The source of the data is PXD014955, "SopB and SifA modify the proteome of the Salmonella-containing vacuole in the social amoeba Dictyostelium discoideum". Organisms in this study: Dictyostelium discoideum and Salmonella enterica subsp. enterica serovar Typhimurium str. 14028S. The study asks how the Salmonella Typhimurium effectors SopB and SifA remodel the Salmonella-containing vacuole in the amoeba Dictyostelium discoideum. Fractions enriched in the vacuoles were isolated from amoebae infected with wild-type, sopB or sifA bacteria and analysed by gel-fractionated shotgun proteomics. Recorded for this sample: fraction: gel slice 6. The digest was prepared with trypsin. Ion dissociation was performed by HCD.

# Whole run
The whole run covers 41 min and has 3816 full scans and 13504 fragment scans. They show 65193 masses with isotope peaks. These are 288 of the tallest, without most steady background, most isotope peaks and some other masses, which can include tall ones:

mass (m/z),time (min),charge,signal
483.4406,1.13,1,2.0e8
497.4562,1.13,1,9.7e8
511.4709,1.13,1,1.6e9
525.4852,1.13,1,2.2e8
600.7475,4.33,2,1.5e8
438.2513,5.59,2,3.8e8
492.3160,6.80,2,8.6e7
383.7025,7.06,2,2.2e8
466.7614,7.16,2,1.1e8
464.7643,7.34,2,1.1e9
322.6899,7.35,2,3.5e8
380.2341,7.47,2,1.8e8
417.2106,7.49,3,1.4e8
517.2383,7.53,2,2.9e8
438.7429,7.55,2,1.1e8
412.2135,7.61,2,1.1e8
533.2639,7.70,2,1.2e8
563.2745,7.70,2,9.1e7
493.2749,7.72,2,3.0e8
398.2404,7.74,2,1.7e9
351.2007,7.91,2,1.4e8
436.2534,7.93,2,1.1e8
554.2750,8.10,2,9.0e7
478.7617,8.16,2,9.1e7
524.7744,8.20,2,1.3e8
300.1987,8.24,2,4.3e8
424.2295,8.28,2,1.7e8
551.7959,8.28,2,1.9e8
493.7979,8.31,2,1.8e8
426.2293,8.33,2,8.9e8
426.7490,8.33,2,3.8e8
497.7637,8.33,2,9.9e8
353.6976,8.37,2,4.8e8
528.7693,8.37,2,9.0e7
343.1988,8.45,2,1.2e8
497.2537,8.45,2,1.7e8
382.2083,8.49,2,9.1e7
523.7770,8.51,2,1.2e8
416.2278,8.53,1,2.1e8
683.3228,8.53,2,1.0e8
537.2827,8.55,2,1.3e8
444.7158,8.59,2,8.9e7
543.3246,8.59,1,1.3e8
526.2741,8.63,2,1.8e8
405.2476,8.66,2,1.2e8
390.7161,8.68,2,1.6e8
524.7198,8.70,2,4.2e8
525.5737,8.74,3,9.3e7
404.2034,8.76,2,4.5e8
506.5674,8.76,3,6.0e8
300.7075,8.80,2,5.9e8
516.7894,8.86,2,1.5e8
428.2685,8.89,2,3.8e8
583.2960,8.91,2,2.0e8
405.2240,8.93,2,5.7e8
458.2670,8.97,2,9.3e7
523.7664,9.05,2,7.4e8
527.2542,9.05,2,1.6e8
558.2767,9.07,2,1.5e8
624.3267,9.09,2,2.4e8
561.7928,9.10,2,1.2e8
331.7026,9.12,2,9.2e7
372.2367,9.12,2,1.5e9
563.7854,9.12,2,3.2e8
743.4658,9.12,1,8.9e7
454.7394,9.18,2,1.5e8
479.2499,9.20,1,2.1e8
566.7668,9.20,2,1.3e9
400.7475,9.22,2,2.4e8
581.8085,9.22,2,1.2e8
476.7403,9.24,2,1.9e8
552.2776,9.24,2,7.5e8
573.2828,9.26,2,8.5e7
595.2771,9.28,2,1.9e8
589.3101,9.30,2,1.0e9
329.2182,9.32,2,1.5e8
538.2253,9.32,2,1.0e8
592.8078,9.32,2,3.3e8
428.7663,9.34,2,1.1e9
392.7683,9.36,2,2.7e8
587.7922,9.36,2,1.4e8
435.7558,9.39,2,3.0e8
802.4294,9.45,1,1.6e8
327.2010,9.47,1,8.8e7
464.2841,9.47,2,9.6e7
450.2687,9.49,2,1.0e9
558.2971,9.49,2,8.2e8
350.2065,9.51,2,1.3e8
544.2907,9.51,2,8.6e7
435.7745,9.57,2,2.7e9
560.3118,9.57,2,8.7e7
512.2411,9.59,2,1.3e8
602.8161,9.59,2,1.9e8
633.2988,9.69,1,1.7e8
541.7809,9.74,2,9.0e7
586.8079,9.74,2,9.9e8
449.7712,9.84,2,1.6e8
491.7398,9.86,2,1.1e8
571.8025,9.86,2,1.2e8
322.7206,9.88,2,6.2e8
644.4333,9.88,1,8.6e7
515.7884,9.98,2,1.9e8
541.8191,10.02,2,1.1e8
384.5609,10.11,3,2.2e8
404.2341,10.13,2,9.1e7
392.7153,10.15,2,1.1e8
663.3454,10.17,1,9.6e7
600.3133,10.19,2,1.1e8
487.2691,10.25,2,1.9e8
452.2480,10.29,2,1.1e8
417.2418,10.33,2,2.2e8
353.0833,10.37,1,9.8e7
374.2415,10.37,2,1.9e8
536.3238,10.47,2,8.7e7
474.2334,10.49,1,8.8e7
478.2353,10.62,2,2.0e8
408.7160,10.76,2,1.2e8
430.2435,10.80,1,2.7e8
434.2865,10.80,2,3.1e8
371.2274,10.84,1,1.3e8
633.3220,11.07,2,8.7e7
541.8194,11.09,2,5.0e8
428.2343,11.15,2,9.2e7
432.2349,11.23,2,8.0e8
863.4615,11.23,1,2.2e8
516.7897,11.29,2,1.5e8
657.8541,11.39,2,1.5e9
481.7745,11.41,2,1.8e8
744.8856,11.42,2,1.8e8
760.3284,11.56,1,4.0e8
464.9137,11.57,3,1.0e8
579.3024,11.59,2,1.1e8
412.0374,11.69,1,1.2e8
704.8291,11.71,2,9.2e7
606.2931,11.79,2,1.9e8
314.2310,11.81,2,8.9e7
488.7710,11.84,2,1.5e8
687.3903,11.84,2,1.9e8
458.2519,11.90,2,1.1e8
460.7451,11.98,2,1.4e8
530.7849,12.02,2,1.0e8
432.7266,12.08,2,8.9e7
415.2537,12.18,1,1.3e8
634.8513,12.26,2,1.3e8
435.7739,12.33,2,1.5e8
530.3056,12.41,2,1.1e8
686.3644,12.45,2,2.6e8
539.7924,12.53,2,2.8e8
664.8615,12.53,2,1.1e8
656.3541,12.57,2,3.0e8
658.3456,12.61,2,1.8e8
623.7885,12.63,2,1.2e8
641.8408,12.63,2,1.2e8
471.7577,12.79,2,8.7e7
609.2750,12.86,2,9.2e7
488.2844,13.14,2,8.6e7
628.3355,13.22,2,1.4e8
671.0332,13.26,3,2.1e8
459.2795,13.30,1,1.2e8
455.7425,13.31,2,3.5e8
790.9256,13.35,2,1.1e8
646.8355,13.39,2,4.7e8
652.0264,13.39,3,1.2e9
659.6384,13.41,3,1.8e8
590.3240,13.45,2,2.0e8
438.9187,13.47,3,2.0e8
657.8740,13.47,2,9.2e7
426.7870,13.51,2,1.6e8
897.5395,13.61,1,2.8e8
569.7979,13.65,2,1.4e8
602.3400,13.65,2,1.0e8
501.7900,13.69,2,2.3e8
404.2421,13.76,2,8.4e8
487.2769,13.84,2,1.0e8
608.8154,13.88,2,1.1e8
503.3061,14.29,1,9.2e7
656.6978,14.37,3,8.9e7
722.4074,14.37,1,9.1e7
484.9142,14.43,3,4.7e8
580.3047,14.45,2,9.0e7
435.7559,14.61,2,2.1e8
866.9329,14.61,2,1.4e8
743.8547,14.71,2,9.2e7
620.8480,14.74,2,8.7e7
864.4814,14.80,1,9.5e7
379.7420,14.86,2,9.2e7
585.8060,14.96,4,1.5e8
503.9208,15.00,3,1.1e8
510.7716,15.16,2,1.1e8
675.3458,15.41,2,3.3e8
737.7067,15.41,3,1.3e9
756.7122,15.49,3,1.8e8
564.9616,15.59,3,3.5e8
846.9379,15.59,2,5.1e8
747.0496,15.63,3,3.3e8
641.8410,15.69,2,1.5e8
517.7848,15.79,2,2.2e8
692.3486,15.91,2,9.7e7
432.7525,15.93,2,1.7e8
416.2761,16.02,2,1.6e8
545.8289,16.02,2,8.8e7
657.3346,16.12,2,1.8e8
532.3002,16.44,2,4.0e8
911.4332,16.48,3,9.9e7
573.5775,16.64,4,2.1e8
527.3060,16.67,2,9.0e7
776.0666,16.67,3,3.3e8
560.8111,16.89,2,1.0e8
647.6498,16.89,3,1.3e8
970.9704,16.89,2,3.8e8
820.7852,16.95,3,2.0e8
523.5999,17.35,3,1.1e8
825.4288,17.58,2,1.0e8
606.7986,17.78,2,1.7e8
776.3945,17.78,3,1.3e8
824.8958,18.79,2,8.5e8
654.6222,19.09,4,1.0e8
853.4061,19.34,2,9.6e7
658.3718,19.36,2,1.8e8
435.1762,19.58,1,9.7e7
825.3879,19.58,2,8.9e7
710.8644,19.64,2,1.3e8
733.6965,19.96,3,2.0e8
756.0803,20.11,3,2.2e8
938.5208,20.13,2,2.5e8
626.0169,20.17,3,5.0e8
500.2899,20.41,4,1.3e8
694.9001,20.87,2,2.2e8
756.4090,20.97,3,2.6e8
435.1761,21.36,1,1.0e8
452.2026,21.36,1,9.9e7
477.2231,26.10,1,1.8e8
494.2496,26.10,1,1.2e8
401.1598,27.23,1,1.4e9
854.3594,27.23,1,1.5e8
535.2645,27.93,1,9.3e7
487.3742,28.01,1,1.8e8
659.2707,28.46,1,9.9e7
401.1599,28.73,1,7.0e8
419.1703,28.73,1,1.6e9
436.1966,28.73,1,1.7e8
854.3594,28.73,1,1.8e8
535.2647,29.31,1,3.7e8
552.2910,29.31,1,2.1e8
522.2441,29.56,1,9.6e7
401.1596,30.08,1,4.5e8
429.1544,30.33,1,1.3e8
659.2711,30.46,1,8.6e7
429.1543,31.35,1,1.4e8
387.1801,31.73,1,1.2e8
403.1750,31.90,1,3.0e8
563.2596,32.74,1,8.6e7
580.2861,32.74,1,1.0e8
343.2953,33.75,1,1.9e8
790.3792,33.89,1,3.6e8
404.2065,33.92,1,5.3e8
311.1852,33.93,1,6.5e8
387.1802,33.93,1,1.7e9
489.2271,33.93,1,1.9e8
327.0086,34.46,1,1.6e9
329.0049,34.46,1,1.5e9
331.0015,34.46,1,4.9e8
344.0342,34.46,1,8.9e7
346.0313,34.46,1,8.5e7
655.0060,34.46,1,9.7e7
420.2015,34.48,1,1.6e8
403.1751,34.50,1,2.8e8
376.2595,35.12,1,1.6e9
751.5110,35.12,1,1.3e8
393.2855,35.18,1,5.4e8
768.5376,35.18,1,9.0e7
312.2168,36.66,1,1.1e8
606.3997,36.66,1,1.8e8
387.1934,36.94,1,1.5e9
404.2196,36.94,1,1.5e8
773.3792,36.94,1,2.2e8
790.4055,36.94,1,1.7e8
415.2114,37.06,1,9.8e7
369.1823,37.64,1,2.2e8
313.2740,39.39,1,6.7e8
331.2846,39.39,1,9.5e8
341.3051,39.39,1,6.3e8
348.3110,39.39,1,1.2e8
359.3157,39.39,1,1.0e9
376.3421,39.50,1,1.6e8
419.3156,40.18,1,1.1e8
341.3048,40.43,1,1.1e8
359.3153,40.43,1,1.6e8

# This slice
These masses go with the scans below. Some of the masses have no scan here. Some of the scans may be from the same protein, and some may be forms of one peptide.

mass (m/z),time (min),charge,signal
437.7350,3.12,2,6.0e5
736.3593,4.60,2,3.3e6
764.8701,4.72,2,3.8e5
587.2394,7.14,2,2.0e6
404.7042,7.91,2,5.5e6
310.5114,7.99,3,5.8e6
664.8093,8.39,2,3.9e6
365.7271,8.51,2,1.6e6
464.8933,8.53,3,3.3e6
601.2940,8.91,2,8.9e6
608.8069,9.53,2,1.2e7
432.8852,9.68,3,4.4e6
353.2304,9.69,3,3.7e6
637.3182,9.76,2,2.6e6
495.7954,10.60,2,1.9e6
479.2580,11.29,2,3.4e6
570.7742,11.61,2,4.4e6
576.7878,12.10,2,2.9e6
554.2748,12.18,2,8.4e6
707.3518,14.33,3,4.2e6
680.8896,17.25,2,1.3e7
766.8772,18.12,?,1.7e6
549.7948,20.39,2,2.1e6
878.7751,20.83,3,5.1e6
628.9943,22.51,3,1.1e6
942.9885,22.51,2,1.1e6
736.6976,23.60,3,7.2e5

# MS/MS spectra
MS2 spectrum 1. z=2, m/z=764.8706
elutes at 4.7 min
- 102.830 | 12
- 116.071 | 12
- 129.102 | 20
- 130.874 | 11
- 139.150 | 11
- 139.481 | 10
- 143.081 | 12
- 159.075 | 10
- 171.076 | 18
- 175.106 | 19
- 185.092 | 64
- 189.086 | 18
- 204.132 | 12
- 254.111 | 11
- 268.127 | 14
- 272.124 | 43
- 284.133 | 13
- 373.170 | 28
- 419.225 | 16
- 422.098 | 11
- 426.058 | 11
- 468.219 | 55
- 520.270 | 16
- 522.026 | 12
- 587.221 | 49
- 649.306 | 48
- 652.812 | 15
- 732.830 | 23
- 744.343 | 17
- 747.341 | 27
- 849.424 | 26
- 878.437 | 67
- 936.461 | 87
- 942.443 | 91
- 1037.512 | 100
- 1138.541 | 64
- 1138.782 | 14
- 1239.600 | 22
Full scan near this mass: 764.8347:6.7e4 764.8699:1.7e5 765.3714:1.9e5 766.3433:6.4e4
Rank 1: no confident match

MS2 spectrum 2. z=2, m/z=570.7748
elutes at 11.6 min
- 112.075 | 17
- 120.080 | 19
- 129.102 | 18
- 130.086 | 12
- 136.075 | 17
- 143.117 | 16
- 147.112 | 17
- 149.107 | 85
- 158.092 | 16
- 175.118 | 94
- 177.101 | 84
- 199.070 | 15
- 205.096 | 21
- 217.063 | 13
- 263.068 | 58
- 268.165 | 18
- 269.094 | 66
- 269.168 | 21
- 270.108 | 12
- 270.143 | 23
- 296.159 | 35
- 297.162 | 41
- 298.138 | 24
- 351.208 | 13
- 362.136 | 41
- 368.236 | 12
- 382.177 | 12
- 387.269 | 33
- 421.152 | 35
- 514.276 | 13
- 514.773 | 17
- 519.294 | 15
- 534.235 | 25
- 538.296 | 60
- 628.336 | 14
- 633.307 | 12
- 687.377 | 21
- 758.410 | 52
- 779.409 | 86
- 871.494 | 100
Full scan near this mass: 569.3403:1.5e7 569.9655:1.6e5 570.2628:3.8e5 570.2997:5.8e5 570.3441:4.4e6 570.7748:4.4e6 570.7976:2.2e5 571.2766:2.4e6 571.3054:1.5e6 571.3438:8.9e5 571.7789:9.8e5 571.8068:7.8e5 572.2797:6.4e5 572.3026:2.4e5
Rank 1: M[+15.9949]DVPYC[+57.0215]IVK
Probability: 0.99
Protein: Large ribosomal subunit protein eL8 (rpl7a, Q54ZD1)
Ion assignments: y6+ at 779.409 | b2+ at 263.068 | b3+ at 362.136 | b3-CH4SO+ at 298.138 | y1-H2O+ at 129.102 | y1+ at 147.112 | imm. Y at 136.075 | b2-CH4SO+ at 199.070 | y4+ at 519.294 | y1-NH3+ at 130.086

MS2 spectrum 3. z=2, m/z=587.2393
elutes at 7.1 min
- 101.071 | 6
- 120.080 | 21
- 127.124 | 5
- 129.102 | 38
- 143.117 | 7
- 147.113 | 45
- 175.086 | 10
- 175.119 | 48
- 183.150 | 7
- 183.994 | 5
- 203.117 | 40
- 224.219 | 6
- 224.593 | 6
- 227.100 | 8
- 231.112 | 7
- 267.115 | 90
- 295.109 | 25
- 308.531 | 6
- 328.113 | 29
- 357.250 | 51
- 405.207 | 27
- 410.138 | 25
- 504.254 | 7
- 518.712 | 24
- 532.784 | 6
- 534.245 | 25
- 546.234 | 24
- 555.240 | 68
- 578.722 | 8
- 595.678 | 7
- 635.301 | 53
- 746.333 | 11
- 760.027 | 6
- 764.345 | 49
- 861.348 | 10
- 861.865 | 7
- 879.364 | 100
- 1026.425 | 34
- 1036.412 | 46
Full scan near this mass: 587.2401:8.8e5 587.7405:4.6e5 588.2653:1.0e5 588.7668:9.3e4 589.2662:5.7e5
Rank 1: M[+15.9949]FDETETER
Probability: 0.99
Protein: Uncharacterized protein (DDB_G0267300, Q55H07)
Ion assignments: y7+ at 879.364 | a2+ at 267.115 | p-CH4SO++ at 555.240 | y5+ at 635.301 | y6+ at 764.345 | y1+ at 175.119 | y8+ at 1026.425 | y3+ at 405.207 | y4+ at 534.245 | b2+ at 295.109 | b3+ at 410.138 | imm. F at 120.080 | y6-H2O+ at 746.333 | y7-H2O+ at 861.348 | p-NH3++ at 578.722 | b2-CH4SO+ at 231.112

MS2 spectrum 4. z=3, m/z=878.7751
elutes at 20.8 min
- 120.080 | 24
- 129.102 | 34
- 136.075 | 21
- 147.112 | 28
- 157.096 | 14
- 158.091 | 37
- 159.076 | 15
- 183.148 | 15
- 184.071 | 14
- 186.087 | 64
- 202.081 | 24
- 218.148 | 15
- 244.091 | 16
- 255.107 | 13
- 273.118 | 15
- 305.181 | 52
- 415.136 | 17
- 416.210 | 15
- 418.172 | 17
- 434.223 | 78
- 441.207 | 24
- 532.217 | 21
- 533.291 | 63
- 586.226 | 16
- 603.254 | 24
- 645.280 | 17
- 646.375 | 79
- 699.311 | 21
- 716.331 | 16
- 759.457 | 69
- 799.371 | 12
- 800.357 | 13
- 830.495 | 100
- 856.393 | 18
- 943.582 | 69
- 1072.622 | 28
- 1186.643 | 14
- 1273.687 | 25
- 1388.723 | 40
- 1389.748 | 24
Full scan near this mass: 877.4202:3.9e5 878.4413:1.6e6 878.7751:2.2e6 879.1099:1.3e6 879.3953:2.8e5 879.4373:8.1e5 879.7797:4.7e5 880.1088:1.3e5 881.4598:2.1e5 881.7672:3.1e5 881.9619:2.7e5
Rank 1: NASC[+57.0215]VALTGVNSADSNELALLVESAK at M+1
Probability: 0.99
Protein: Large ribosomal subunit protein eL8 (rpl7a, Q54ZD1)
Ion assignments: y8+ at 830.495 | y6+ at 646.375 | y4+ at 434.223 | y7+ at 759.457 | y9+ at 943.582 | b2+ at 186.087 | y5+ at 533.291 | y3+ at 305.181 | y13+ at 1388.723 | a2+ at 158.091 | y1-H2O+ at 129.102 | y10+ at 1072.622 | y1+ at 147.112 | y12+ at 1273.687 | b6+ at 603.254 | int NS at 202.081 | b7-NH3+ at 699.311 | b5+ at 532.217 | b9-H2O+ at 856.393 | b4-H2O+ at 415.136 | int ASC[+57.0215]V at 418.172 | b6-NH3+ at 586.226 | int NE at 244.091 | b7+ at 716.331 | y2+ at 218.148 | b3+ at 273.118 | int AS at 159.076 | y4-H2O+ at 416.210 | int NS-H2O at 184.071 | int GV at 157.096 | b3-H2O+ at 255.107 | b8-NH3+ at 800.357 | b8-H2O+ at 799.371

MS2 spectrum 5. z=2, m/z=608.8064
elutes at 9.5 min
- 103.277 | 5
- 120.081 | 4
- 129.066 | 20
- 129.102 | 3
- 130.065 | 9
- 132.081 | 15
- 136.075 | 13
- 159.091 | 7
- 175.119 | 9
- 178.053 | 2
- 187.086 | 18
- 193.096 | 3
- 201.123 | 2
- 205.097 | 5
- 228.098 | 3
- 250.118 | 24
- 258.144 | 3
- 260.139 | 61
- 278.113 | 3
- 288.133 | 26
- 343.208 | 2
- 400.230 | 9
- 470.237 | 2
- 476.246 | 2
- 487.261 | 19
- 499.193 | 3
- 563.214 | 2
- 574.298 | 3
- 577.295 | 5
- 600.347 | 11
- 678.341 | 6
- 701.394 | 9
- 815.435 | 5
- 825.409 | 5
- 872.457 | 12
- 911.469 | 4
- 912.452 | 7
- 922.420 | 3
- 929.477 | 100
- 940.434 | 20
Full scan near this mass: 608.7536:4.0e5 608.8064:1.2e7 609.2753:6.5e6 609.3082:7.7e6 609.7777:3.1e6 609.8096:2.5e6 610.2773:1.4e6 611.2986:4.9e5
Rank 1: TWGGNTLSGPAR
Probability: 0.99
Protein: Large ribosomal subunit protein eL8 (rpl7a, Q54ZD1)
Ion assignments: y10+ at 929.477 | a2+ at 260.139 | b2+ at 288.133 | y5+ at 487.261 | y9+ at 872.457 | y6+ at 600.347 | y1+ at 175.119 | y7+ at 701.394 | y4+ at 400.230 | imm. W at 159.091 | y10-NH3+ at 912.452 | y8+ at 815.435 | y10-H2O+ at 911.469 | int LSG at 258.144 | b5-NH3+ at 499.193 | y3+ at 343.208 | y5-NH3+ at 470.237 | int LS at 201.123

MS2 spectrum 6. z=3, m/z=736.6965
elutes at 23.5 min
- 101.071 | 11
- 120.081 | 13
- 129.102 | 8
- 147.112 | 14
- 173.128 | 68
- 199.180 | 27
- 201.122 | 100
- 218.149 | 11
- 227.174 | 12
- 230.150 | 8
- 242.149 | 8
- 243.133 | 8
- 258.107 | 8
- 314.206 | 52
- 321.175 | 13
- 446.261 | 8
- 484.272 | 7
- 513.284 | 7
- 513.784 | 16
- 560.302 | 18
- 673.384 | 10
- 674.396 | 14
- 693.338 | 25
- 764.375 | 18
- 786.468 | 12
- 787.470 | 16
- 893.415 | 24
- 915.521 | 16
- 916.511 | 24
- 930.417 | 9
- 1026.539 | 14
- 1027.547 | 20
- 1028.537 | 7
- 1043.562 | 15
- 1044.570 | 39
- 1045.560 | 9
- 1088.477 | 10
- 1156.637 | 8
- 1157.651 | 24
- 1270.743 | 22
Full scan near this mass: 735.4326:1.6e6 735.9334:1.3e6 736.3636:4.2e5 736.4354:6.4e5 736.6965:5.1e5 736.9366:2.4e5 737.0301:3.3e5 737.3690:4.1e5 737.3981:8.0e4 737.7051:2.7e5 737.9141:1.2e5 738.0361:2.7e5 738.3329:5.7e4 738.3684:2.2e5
Rank 1: ASPISM[+15.9949]ELQDLIEAGSDISSK at M+1
Probability: 0.90
Protein: Elongation factor 2 (efbA, P15112)
Ion assignments: y7+ at 693.338 | y9+ at 893.415 | y8+ at 764.375 | y1+ at 147.112 | y3+ at 321.175 | imm. Q at 101.071 | b10+ at 1088.477 | y1-H2O+ at 129.102

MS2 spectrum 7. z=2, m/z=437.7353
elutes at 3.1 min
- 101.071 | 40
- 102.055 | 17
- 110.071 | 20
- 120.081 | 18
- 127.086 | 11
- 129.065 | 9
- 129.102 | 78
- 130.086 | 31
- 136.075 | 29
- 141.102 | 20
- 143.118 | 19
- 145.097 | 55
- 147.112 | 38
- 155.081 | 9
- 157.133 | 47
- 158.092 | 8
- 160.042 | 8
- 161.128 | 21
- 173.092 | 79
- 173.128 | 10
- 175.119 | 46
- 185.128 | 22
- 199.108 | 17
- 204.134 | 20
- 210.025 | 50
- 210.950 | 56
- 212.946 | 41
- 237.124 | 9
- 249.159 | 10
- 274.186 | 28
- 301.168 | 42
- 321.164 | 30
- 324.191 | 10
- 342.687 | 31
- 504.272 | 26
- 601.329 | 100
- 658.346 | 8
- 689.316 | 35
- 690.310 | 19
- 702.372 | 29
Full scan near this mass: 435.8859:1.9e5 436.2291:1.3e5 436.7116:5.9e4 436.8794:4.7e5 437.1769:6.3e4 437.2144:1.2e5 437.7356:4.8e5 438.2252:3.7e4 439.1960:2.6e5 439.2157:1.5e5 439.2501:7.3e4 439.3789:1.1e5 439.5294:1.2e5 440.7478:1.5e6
Rank 1: TATPTEVR
Probability: 0.90
Protein: t-SNARE family protein (syn1A, Q54HM5)
Ion assignments: y5+ at 601.329 | b2+ at 173.092 | a2+ at 145.097 | y1+ at 175.119 | y5++ at 301.168 | y6-H2O++ at 342.687 | y6+ at 702.372 | y2+ at 274.186 | y4+ at 504.272 | imm. E at 102.055 | b2-H2O+ at 155.081 | y1-NH3+ at 158.092

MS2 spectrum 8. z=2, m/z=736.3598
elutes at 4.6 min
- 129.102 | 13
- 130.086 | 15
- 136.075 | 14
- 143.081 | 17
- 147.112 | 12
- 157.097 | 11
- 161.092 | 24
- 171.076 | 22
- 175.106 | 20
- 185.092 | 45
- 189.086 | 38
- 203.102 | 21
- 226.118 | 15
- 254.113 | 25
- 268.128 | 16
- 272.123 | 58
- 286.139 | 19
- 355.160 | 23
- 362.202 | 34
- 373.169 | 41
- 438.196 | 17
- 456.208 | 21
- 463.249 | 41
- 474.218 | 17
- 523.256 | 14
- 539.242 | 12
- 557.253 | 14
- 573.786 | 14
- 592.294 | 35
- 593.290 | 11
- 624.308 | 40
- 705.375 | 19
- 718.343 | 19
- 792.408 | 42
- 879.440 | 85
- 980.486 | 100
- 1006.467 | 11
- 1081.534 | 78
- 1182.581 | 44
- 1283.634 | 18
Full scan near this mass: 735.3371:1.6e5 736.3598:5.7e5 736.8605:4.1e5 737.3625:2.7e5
Rank 1: STTTTTSSIETSQK
Probability: 0.99
Protein: Uncharacterized protein (DDB_G0290371, Q54G71)
Ion assignments: y9+ at 980.486 | y8+ at 879.440 | y10+ at 1081.534 | b3-H2O+ at 272.123 | int TT-H2O at 185.092 | y11+ at 1182.581 | y7+ at 792.408 | y4+ at 463.249 | b4-H2O+ at 373.169 | b2+ at 189.086 | y5+ at 592.294 | y3+ at 362.202 | a2+ at 161.092 | b2-H2O+ at 171.076 | int TT at 203.102 | int TT-CO at 175.106 | y6+ at 705.375 | y12+ at 1283.634 | b5-H2O+ at 474.218 | y1-NH3+ at 130.086 | y1-H2O+ at 129.102 | y1+ at 147.112

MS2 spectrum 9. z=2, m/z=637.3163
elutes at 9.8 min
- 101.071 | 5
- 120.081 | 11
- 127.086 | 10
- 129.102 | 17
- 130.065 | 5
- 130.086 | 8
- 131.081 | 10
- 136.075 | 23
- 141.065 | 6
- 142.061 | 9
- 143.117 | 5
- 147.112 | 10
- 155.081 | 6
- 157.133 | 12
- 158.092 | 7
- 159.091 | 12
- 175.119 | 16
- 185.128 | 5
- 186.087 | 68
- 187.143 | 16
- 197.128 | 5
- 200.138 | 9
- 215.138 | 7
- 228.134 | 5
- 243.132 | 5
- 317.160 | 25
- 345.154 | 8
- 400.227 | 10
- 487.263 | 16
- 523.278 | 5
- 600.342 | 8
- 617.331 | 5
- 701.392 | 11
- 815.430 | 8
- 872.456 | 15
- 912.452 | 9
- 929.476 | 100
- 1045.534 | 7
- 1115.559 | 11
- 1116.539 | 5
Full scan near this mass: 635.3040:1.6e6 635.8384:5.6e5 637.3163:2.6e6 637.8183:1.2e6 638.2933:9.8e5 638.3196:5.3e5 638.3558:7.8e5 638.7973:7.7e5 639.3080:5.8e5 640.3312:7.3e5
Relative to scan 5, the neutral mass is about 57.02 Da heavier. Recurring here: that scan's y1+, y4+, y5+, y6+, y7+, y8+, y9+ and y10+. Shifted by that mass: that scan's b2+ to 345.154.
Rank 1: [+57.0215]-TWGGNTLSGPAR
Probability: 0.75
Protein: Large ribosomal subunit protein eL8 (rpl7a, Q54ZD1), if the peptide is right
Ion assignments: y10+ at 929.476 | a2+ at 317.160 | int TL-CO at 187.143 | y5+ at 487.263 | y1+ at 175.119 | y9+ at 872.456 | imm. W at 159.091 | y11+ at 1115.559 | y7+ at 701.392 | y4+ at 400.227 | int GP-CO at 127.086 | a1+ at 131.081 | y10-NH3+ at 912.452 | b2+ at 345.154 | y8+ at 815.430 | y6+ at 600.342 | y1-NH3+ at 158.092 | int TL at 215.138 | int GP at 155.081 | int TL-H2O at 197.128

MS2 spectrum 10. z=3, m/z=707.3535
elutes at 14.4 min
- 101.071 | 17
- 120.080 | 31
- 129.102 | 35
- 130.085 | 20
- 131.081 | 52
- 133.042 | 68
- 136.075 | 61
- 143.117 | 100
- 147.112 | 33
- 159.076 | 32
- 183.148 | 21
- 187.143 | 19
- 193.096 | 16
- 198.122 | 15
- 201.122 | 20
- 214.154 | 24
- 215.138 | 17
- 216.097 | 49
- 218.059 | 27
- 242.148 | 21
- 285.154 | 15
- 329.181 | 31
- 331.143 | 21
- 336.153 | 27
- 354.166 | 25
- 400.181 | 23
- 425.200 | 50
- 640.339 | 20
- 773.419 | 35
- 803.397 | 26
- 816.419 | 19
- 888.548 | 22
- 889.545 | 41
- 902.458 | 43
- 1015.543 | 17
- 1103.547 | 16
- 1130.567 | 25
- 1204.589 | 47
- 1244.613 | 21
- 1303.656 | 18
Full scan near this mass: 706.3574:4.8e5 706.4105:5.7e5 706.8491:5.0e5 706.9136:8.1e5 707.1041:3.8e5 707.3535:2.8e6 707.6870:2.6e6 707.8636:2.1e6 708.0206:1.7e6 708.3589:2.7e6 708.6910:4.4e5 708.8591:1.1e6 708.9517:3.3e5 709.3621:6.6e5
Rank 1: SAC[+57.0215]GISQLVTNSVYHQEVK
Probability: 0.99
Protein: Uncharacterized protein (DDB_G0290371, Q54G71)
Ion assignments: imm. C(cam) at 133.042 | imm. Y at 136.075 | a2+ at 131.081 | y10+ at 1204.589 | y7+ at 902.458 | y1-H2O+ at 129.102 | y1+ at 147.112 | b2+ at 159.076 | int ISQ at 329.181 | y6+ at 803.397 | int C[+57.0215]GI at 331.143 | y5+ at 640.339 | y1-NH3+ at 130.085 | y14++ at 816.419 | y11+ at 1303.656 | imm. Q at 101.071 | y9+ at 1103.547

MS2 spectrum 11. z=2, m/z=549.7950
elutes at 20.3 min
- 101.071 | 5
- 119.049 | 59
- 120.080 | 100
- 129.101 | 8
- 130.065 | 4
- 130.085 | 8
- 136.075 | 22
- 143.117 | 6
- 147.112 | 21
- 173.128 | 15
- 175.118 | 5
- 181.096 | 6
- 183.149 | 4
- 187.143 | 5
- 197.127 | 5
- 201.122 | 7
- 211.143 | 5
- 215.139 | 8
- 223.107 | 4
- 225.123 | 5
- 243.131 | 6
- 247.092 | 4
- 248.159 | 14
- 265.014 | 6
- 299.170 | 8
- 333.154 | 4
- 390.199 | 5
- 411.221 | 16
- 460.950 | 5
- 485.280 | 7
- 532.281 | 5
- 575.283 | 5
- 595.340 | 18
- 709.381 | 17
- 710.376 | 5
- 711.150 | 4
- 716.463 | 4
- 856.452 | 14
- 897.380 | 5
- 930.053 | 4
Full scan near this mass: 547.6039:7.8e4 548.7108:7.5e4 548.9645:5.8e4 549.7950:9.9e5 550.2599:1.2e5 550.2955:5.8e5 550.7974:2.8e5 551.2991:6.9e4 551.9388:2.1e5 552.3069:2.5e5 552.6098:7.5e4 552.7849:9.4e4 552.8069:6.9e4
Rank 1: [+27.9949]-TLFNALYTK
Probability: 0.85
Protein: Large ribosomal subunit protein eL8 (rpl7a, Q54ZD1)
Ion assignments: imm. F at 120.080 | imm. Y at 136.075 | y1+ at 147.112 | y5+ at 595.340 | y6+ at 709.381 | y3+ at 411.221 | y2+ at 248.159 | y7+ at 856.452 | int NAL at 299.170 | y1-NH3+ at 130.085 | a2+ at 215.139 | y1-H2O+ at 129.101 | y8++ at 485.280 | b2+ at 243.131 | b2-H2O+ at 225.123 | b5+ at 575.283 | b3+ at 390.199 | int FNA at 333.154

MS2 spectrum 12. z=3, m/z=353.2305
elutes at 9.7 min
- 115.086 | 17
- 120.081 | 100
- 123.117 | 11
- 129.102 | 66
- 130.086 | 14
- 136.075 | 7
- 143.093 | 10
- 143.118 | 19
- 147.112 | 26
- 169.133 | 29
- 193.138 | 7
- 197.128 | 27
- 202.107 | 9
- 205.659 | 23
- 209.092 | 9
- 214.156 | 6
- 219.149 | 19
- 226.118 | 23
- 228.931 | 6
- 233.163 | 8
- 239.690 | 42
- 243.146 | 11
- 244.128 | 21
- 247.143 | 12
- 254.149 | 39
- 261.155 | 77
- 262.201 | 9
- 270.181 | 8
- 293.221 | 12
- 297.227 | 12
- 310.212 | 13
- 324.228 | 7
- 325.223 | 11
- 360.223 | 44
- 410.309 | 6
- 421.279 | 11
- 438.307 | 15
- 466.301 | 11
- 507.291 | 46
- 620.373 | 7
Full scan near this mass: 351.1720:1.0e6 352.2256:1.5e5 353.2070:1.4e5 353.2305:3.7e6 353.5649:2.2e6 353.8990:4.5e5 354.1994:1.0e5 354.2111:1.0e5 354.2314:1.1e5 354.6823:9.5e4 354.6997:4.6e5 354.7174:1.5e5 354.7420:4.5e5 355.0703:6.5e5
Rank 1: IKPVLFVNK
Probability: 0.99
Protein: Elongation factor 2 (efbA, P15112)
Ion assignments: imm. F at 120.081 | y2+ at 261.155 | y1-H2O+ at 129.102 | y4+ at 507.291 | y3+ at 360.223 | y4++ at 254.149 | int PV-CO at 169.133 | int PV at 197.128 | y1+ at 147.112 | y2-NH3+ at 244.128 | int FV-CO at 219.149 | b4+ at 438.307 | y1-NH3+ at 130.086 | int PVL at 310.212 | int FV at 247.143 | int KPV at 325.223 | b4-NH3+ at 421.279 | y2-H2O+ at 243.146 | y5+ at 620.373 | a4+ at 410.309

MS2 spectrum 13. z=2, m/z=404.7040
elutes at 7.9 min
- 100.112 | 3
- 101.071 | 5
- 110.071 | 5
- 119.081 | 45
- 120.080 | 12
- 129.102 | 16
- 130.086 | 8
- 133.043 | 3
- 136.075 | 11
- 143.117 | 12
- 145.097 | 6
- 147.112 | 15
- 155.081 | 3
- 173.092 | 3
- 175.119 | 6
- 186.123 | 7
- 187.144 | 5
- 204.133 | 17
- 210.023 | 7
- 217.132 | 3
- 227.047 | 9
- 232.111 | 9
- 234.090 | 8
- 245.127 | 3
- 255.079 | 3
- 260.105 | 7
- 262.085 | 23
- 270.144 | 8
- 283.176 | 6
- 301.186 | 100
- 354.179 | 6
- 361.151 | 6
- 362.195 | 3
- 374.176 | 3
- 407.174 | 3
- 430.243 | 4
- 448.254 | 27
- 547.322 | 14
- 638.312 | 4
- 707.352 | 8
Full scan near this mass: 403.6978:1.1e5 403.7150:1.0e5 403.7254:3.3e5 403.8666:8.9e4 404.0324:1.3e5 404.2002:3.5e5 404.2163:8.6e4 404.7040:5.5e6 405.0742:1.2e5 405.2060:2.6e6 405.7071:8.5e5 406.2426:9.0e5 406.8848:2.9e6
Rank 1: TC[+57.0215]VFPGK
Probability: 0.99
Protein: Transmembrane protein (DDB_G0268892, Q55EH9)
Ion assignments: y3+ at 301.186 | y4+ at 448.254 | b2+ at 262.085 | y2+ at 204.133 | y1-H2O+ at 129.102 | y1+ at 147.112 | y5+ at 547.322 | imm. F at 120.080 | int C[+57.0215]V-CO at 232.111 | y1-NH3+ at 130.086 | a2+ at 234.090 | y6+ at 707.352 | y2-H2O+ at 186.123 | int C[+57.0215]V at 260.105 | y3-H2O+ at 283.176 | b3+ at 361.151 | y6++ at 354.179 | y4-H2O+ at 430.243 | imm. C(cam) at 133.043 | int FP at 245.127 | int PG at 155.081 | int FP-CO at 217.132 | int C[+57.0215]VF at 407.174

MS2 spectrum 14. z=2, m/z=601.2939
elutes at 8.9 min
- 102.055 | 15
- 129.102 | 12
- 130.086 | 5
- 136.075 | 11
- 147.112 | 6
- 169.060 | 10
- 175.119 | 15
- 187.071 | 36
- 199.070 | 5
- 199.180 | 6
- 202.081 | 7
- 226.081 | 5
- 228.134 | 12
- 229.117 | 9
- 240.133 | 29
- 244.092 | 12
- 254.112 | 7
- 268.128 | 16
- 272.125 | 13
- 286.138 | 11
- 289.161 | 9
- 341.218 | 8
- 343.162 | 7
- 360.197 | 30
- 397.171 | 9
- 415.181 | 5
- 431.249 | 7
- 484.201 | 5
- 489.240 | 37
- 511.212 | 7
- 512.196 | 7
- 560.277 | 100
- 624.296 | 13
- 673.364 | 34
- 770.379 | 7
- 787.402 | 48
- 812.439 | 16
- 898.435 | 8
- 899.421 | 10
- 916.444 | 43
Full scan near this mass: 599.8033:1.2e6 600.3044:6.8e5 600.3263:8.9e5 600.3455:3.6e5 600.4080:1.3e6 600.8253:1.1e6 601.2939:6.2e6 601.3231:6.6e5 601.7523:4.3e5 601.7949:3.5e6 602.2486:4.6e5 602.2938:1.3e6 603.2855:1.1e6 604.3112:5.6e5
Rank 1: EGVENLAEANR
Probability: 0.99
Protein: t-SNARE family protein (syn1A, Q54HM5)
Ion assignments: y5+ at 560.277 | y7+ at 787.402 | y8+ at 916.444 | y4+ at 489.240 | b2+ at 187.071 | y6+ at 673.364 | y3+ at 360.197 | b3-H2O+ at 268.128 | y1+ at 175.119 | a1+ at 102.055 | b6-H2O+ at 624.296 | y5-NH3++ at 272.125 | int EN at 244.092 | int NL at 228.134 | b3+ at 286.138 | b2-H2O+ at 169.060 | y8-NH3+ at 899.421 | b4-H2O+ at 397.171 | int VE at 229.117 | y2+ at 289.161 | y8-H2O+ at 898.435 | b5-H2O+ at 511.212 | b5-NH3+ at 512.196 | int VEN at 343.162 | y7-NH3+ at 770.379 | b4+ at 415.181 | int EN-H2O at 226.081

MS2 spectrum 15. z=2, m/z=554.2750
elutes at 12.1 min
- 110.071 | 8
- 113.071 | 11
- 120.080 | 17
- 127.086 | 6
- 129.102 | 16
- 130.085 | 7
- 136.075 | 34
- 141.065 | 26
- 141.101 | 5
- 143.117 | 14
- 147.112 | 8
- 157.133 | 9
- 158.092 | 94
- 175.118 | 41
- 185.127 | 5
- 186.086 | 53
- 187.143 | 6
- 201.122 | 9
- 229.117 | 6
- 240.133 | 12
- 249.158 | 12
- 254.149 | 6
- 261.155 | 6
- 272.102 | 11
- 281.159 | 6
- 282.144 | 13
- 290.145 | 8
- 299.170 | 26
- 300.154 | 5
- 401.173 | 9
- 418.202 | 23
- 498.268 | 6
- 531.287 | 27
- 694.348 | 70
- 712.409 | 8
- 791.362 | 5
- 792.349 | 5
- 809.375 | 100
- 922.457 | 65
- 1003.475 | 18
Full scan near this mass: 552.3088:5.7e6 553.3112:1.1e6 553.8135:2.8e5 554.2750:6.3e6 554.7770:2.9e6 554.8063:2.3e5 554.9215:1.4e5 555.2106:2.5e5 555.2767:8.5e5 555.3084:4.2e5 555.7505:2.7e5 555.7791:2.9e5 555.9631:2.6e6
Rank 1: NALDYIQDR
Probability: 0.99
Protein: t-SNARE family protein (syn1A, Q54HM5)
Ion assignments: y6+ at 809.375 | a2+ at 158.092 | y5+ at 694.348 | y7+ at 922.457 | b2+ at 186.086 | y1+ at 175.118 | imm. Y at 136.075 | y4+ at 531.287 | b3+ at 299.170 | y3+ at 418.202 | b3-NH3+ at 282.144 | int AL-CO at 157.133 | int LD-CO at 201.122 | y3-NH3+ at 401.173 | y2+ at 290.145 | int LD at 229.117 | b3-H2O+ at 281.159 | int AL at 185.127 | y6-NH3+ at 792.349 | int ALD at 300.154 | y6-H2O+ at 791.362

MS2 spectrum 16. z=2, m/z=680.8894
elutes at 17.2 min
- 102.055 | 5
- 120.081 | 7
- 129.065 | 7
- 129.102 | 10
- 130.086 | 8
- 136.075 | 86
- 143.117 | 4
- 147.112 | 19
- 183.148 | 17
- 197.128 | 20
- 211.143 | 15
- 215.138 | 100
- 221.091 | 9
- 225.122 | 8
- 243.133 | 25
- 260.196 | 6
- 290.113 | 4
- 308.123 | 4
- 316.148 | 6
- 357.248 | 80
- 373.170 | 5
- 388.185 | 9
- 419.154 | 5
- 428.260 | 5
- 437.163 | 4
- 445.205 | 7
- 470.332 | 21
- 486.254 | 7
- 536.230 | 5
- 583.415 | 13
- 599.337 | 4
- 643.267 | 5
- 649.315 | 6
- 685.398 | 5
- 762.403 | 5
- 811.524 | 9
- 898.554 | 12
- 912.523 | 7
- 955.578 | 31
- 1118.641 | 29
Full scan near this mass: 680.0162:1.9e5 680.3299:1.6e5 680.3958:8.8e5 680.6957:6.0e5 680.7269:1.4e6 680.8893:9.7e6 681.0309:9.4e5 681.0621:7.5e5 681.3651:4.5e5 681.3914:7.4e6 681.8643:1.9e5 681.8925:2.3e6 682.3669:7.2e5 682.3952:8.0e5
Rank 1: EIYGSEVLLPIK
Probability: 0.99
Protein: Uncharacterized protein (DDB_G0267300, Q55H07)
Ion assignments: a2+ at 215.138 | imm. Y at 136.075 | y3+ at 357.248 | y9+ at 955.578 | y10+ at 1118.641 | b2+ at 243.133 | y4+ at 470.332 | y1+ at 147.112 | int LP-CO at 183.148 | int LP at 211.143 | y5+ at 583.415 | y8+ at 898.554 | y1-H2O+ at 129.102 | b3-H2O+ at 388.185 | int YG at 221.091 | y7+ at 811.524 | y1-NH3+ at 130.086 | b2-H2O+ at 225.122 | b4-H2O+ at 445.205 | y2+ at 260.196 | int SEV at 316.148 | int GSEV at 373.170 | a1+ at 102.055 | int YGSE at 437.163 | int YGS at 308.123 | int YGS-H2O at 290.113

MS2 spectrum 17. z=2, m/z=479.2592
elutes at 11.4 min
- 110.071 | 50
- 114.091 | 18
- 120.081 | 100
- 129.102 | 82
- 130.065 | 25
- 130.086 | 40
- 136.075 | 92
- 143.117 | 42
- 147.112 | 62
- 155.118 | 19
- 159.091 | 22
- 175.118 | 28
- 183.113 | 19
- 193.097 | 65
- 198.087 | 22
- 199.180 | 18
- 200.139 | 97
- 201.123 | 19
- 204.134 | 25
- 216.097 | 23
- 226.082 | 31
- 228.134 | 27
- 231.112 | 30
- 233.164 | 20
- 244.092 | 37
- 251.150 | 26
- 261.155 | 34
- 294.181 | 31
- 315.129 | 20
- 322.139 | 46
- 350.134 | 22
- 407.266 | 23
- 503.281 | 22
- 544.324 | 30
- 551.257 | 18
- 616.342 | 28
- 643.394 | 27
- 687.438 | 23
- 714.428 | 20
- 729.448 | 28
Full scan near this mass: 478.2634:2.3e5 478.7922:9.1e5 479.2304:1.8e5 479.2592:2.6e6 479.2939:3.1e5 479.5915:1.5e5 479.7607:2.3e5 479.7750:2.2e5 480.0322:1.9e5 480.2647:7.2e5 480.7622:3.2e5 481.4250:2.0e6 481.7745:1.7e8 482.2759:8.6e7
Rank 1: [+27.9949]-NTAVHLFK
Probability: 0.75
Other candidates: NT[+27.9949]AVHLFK (confidence 0.15)
Positional isomers that this scan does not fully resolve.
Protein: Large ribosomal subunit protein eL8 (rpl7a, Q54ZD1)
Ion assignments (first sequence): imm. F at 120.081 | y1-H2O+ at 129.102 | y1+ at 147.112 | imm. H at 110.071 | y1-NH3+ at 130.086 | b2+ at 244.092 | b2-H2O+ at 226.082 | y2+ at 294.181 | y4+ at 544.324 | y5+ at 643.394 | a2+ at 216.097 | y3+ at 407.266 | b3+ at 315.129 | y6+ at 714.428 | b5+ at 551.257

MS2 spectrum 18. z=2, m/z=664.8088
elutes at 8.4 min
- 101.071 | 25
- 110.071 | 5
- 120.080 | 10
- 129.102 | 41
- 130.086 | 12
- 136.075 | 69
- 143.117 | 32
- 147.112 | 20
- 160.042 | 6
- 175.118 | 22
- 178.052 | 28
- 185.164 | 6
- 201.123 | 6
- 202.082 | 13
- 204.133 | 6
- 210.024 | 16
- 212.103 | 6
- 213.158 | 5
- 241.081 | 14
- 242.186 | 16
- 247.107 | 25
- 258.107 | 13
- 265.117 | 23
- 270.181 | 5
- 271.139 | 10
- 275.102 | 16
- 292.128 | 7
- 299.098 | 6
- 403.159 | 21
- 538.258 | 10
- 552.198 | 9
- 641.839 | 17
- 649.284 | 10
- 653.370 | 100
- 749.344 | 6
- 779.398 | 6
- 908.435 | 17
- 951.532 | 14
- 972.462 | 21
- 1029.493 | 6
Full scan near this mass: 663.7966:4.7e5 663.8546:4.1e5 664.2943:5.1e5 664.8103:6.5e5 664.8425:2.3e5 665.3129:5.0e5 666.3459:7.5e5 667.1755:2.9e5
Rank 1: EYQEIQNNYK
Probability: 0.90
Protein: t-SNARE family protein (syn1A, Q54HM5)
Ion assignments: imm. Y at 136.075 | y1-H2O+ at 129.102 | imm. Q at 101.071 | a2+ at 265.117 | b3-H2O+ at 403.159 | y1+ at 147.112 | y7+ at 908.435 | b2-H2O+ at 275.102 | y1-NH3+ at 130.086 | y4+ at 538.258 | y5-NH3+ at 649.284 | y6+ at 779.398

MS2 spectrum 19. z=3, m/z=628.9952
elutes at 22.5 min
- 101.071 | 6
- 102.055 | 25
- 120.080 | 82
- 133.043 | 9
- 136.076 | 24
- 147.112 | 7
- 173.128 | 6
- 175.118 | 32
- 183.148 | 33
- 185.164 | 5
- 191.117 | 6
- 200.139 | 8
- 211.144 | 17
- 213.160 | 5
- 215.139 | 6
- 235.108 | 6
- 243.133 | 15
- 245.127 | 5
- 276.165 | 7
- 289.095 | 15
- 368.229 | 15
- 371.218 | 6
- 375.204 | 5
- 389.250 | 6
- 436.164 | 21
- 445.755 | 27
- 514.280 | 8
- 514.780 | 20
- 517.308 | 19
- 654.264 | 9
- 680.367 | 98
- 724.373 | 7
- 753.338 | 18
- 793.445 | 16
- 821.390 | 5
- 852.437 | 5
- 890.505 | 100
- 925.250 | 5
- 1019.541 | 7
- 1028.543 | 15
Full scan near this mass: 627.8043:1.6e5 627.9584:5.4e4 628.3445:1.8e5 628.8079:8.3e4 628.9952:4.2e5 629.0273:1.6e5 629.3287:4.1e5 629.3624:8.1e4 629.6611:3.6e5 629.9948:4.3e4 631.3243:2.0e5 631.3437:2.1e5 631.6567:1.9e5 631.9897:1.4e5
Rank 1: AFC[+57.0215]QFVLEPIYQLTR
Probability: 0.99
Protein: Elongation factor 2 (efbA, P15112)
Ion assignments: y7+ at 890.505 | y5+ at 680.367 | imm. F at 120.080 | int PI-CO at 183.148 | y1+ at 175.118 | y7++ at 445.755 | imm. E at 102.055 | imm. Y at 136.076 | int FC[+57.0215]Q at 436.164 | y4+ at 517.308 | b6+ at 753.338 | int PI at 211.144 | y6+ at 793.445 | int LE at 243.133 | int C[+57.0215]Q at 289.095 | b5+ at 654.264 | imm. C(cam) at 133.043 | y8+ at 1019.541 | y2+ at 276.165 | int LT at 215.139 | imm. Q at 101.071 | a2+ at 191.117 | y3+ at 389.250 | int VL at 213.160 | int VL-CO at 185.164 | int QFV at 375.204

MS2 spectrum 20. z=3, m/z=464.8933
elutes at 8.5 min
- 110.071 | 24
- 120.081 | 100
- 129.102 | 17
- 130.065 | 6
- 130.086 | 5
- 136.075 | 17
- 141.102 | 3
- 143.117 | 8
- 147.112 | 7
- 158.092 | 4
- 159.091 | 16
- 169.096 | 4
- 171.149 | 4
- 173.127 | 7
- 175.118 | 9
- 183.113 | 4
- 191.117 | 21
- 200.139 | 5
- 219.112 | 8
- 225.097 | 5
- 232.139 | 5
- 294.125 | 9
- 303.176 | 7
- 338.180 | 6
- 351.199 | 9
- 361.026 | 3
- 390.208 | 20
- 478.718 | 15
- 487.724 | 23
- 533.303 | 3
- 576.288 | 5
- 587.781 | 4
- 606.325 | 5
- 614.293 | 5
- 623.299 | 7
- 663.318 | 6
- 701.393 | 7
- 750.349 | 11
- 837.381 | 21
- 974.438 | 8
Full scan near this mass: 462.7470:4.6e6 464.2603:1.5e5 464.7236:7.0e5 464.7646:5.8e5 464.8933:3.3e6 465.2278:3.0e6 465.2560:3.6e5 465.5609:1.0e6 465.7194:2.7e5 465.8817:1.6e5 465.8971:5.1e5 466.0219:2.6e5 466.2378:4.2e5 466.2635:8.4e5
Rank 1: FATVHSSSWSAGR
Probability: 0.99
Protein: Transmembrane protein (DDB_G0268892, Q55EH9)
Ion assignments: imm. F at 120.081 | imm. H at 110.071 | y9++ at 487.724 | y8+ at 837.381 | a2+ at 191.117 | y4+ at 390.208 | imm. W at 159.091 | y9-H2O++ at 478.718 | y7+ at 750.349 | y1+ at 175.118 | y9+ at 974.438 | b2+ at 219.112 | y3+ at 303.176 | y12++ at 623.299 | int TVH at 338.180 | y6+ at 663.318 | int HS at 225.097 | y5+ at 576.288 | y12-H2O++ at 614.293 | y2+ at 232.139 | y11++ at 587.781 | y1-NH3+ at 158.092

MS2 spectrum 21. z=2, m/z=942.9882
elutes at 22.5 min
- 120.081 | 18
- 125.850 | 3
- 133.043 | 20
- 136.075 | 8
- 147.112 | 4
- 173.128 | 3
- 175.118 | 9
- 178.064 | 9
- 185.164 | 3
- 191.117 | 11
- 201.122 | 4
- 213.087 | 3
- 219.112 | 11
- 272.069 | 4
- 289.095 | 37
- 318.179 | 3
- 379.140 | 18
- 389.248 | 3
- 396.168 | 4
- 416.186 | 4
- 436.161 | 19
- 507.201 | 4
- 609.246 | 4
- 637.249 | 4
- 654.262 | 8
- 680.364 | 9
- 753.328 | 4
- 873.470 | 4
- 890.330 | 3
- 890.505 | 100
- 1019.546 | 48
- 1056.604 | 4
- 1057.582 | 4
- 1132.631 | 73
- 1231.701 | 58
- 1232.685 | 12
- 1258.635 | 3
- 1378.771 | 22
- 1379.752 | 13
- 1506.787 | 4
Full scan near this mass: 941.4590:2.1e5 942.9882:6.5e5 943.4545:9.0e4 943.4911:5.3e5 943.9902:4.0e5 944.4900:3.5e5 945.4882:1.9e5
The same neutral mass as scan 19, at another charge and at about the same time. The peaks in common include that scan's b5+, b6+, y1+, y3+, y5+, y7+ and y8+.
Rank 1: AFC[+57.0215]QFVLEPIYQLTR
Probability: 0.99
Protein: Elongation factor 2 (efbA, P15112)
Ion assignments: y7+ at 890.505 | y9+ at 1132.631 | y10+ at 1231.701 | y8+ at 1019.546 | int C[+57.0215]Q at 289.095 | y11+ at 1378.771 | imm. C(cam) at 133.043 | int FC[+57.0215]Q at 436.161 | b3+ at 379.140 | imm. F at 120.081 | a2+ at 191.117 | b2+ at 219.112 | y1+ at 175.118 | y5+ at 680.364 | imm. Y at 136.075 | b5+ at 654.262 | b5-NH3+ at 637.249 | b6+ at 753.328 | b4+ at 507.201 | y7-NH3+ at 873.470 | y3+ at 389.248

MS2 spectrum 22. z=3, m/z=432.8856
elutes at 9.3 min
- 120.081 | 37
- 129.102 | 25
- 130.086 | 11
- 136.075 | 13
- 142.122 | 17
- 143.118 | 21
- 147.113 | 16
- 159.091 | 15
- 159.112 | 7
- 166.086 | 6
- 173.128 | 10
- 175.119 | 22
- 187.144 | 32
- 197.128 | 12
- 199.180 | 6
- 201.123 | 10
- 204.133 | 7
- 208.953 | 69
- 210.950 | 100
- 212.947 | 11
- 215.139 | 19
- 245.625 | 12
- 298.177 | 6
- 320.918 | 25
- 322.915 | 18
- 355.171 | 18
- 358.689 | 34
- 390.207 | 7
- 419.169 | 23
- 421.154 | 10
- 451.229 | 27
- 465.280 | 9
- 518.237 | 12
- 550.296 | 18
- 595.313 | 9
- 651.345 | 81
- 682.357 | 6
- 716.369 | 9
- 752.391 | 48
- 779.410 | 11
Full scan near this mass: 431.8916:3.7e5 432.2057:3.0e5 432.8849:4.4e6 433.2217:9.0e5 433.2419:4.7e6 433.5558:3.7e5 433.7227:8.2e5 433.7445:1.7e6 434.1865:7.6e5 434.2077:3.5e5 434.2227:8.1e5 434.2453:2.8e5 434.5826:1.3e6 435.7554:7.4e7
Against scan 2, this peptide measures about 156.10 Da heavier. The peaks in common include scan 2's y1+ and y6+. Moved by the same mass: that scan's b2+ to 419.169 (b3+ here), b3+ to 518.237 (b4+ here).
Rank 1: RM[+15.9949]DVPYC[+57.0215]IVK
Probability: 0.90
Protein: Large ribosomal subunit protein eL8 (rpl7a, Q54ZD1)
Ion assignments: y1-H2O+ at 129.102 | b3+ at 419.169 | b3-CH4SO+ at 355.171 | y1+ at 147.113 | imm. Y at 136.075 | b4+ at 518.237 | y6+ at 779.410 | y1-NH3+ at 130.086 | y6++ at 390.207 | y5+ at 682.357

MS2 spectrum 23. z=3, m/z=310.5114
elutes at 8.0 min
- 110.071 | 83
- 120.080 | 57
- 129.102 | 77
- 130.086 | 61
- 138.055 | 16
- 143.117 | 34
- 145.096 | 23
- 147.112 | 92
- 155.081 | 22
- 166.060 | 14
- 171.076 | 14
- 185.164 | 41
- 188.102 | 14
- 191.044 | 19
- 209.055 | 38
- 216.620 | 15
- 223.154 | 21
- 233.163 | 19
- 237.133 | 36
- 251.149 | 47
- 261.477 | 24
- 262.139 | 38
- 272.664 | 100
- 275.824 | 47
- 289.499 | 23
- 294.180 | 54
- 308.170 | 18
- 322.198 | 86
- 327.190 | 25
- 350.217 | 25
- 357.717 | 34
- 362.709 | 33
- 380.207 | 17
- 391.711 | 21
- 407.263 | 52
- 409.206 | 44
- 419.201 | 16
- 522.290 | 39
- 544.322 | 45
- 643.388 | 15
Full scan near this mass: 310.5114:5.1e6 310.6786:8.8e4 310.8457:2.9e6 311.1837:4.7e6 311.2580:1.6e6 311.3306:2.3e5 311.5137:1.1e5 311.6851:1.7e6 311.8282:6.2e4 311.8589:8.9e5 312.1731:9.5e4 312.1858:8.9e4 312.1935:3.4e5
Rank 1: NTAVHLFK
Probability: 0.99
Protein: Large ribosomal subunit protein eL8 (rpl7a, Q54ZD1)
Ion assignments: y4++ at 272.664 | y1+ at 147.112 | y5++ at 322.198 | imm. H at 110.071 | y1-H2O+ at 129.102 | y1-NH3+ at 130.086 | imm. F at 120.080 | y2+ at 294.180 | y3+ at 407.263 | int HL at 251.149 | y4+ at 544.322 | int VH at 237.133 | y6++ at 357.717 | int VHL at 350.217 | int HL-CO at 223.154 | int AVH at 308.170 | y5+ at 643.388 | a2+ at 188.102

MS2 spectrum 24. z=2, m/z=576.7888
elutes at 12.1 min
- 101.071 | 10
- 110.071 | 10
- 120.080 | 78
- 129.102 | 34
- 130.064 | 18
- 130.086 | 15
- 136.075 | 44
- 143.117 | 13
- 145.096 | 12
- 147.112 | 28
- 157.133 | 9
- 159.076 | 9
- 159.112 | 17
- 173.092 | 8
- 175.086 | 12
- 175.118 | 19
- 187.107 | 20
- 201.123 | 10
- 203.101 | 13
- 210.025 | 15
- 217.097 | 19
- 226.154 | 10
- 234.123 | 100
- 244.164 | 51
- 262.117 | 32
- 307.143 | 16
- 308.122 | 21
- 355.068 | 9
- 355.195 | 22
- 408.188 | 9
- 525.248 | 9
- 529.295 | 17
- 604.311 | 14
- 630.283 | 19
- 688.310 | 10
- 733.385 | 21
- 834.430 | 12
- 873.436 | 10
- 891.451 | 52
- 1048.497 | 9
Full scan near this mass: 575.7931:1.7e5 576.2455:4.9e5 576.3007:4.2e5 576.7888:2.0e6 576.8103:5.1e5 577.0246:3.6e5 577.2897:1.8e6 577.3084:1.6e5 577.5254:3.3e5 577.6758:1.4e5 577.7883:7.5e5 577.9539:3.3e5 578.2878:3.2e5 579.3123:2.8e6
Rank 1: NFGTGFGVQ[+0.9840]PK
Probability: 0.95
Protein: Large ribosomal subunit protein eL8 (rpl7a, Q54ZD1)
Ion assignments: a2+ at 234.123 | imm. F at 120.080 | y9+ at 891.451 | y2+ at 244.164 | y1-H2O+ at 129.102 | b2+ at 262.117 | y1+ at 147.112 | y3-H2O+ at 355.195 | y7+ at 733.385 | y5+ at 529.295 | y1-NH3+ at 130.086 | y8+ at 834.430 | y9-H2O+ at 873.436 | y2-H2O+ at 226.154 | int GT at 159.076

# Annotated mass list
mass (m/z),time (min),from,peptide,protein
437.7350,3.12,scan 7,TATPTEVR,syn1A
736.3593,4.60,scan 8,STTTTTSSIETSQK,Uncharacterized protein (Q54G71)
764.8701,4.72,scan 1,no label,-
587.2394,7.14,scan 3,M[+15.9949]FDETETER,Uncharacterized protein (Q55H07)
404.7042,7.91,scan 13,TC[+57.0215]VFPGK,Transmembrane protein (Q55EH9)
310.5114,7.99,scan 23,NTAVHLFK,rpl7a
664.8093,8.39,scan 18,EYQEIQNNYK,syn1A
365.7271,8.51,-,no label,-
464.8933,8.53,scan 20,FATVHSSSWSAGR,Transmembrane protein (Q55EH9)
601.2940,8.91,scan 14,EGVENLAEANR,syn1A
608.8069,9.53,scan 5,TWGGNTLSGPAR,rpl7a
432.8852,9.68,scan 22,RM[+15.9949]DVPYC[+57.0215]IVK,rpl7a
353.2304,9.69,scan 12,IKPVLFVNK,efbA
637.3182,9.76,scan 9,[+57.0215]-TWGGNTLSGPAR (uncertain),"rpl7a, if the peptide is right"
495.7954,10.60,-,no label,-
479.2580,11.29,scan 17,[+27.9949]-NTAVHLFK (site uncertain),rpl7a
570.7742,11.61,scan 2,M[+15.9949]DVPYC[+57.0215]IVK,rpl7a
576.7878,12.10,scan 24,NFGTGFGVQ[+0.9840]PK,rpl7a
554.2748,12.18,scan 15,NALDYIQDR,syn1A
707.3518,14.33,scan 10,SAC[+57.0215]GISQLVTNSVYHQEVK,Uncharacterized protein (Q54G71)
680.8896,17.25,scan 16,EIYGSEVLLPIK,Uncharacterized protein (Q55H07)
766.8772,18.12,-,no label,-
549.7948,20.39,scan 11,[+27.9949]-TLFNALYTK,rpl7a
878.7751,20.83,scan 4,NASC[+57.0215]VALTGVNSADSNELALLVESAK at M+1,rpl7a
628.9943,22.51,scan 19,AFC[+57.0215]QFVLEPIYQLTR,efbA
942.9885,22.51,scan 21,AFC[+57.0215]QFVLEPIYQLTR,efbA
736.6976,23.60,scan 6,ASPISM[+15.9949]ELQDLIEAGSDISSK at M+1,efbA

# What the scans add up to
- Scans 2, 4, 5, 11, 17, 22, 23 and 24: 7 peptides of Large ribosomal subunit protein eL8 (rpl7a, Q54ZD1). These scans cover residues 41-49, 53-63, 105-112, 195-204, 217-242 and 254-265 of its 285 residues. Scan 9 may belong here too.
- Scans 3 and 16: 2 peptides of Uncharacterized protein (DDB_G0267300, Q55H07). These scans cover residues 206-217 and 224-232 of its 673 residues.
- Scans 6, 12, 19 and 21: 3 peptides of Elongation factor 2 (efbA, P15112). These scans cover residues 149-157, 270-284 and 588-608 of its 839 residues.
- Scans 7, 14, 15 and 18: 4 peptides of t-SNARE family protein (syn1A, Q54HM5). These scans cover residues 147-154, 173-182, 233-241 and 289-299 of its 333 residues.
- Scans 8 and 10: 2 peptides of Uncharacterized protein (DDB_G0290371, Q54G71). These scans cover residues 161-179 and 212-225 of its 309 residues.
- Scans 13 and 20: 2 peptides of Transmembrane protein (DDB_G0268892, Q55EH9). These scans cover residues 151-170 of its 201 residues.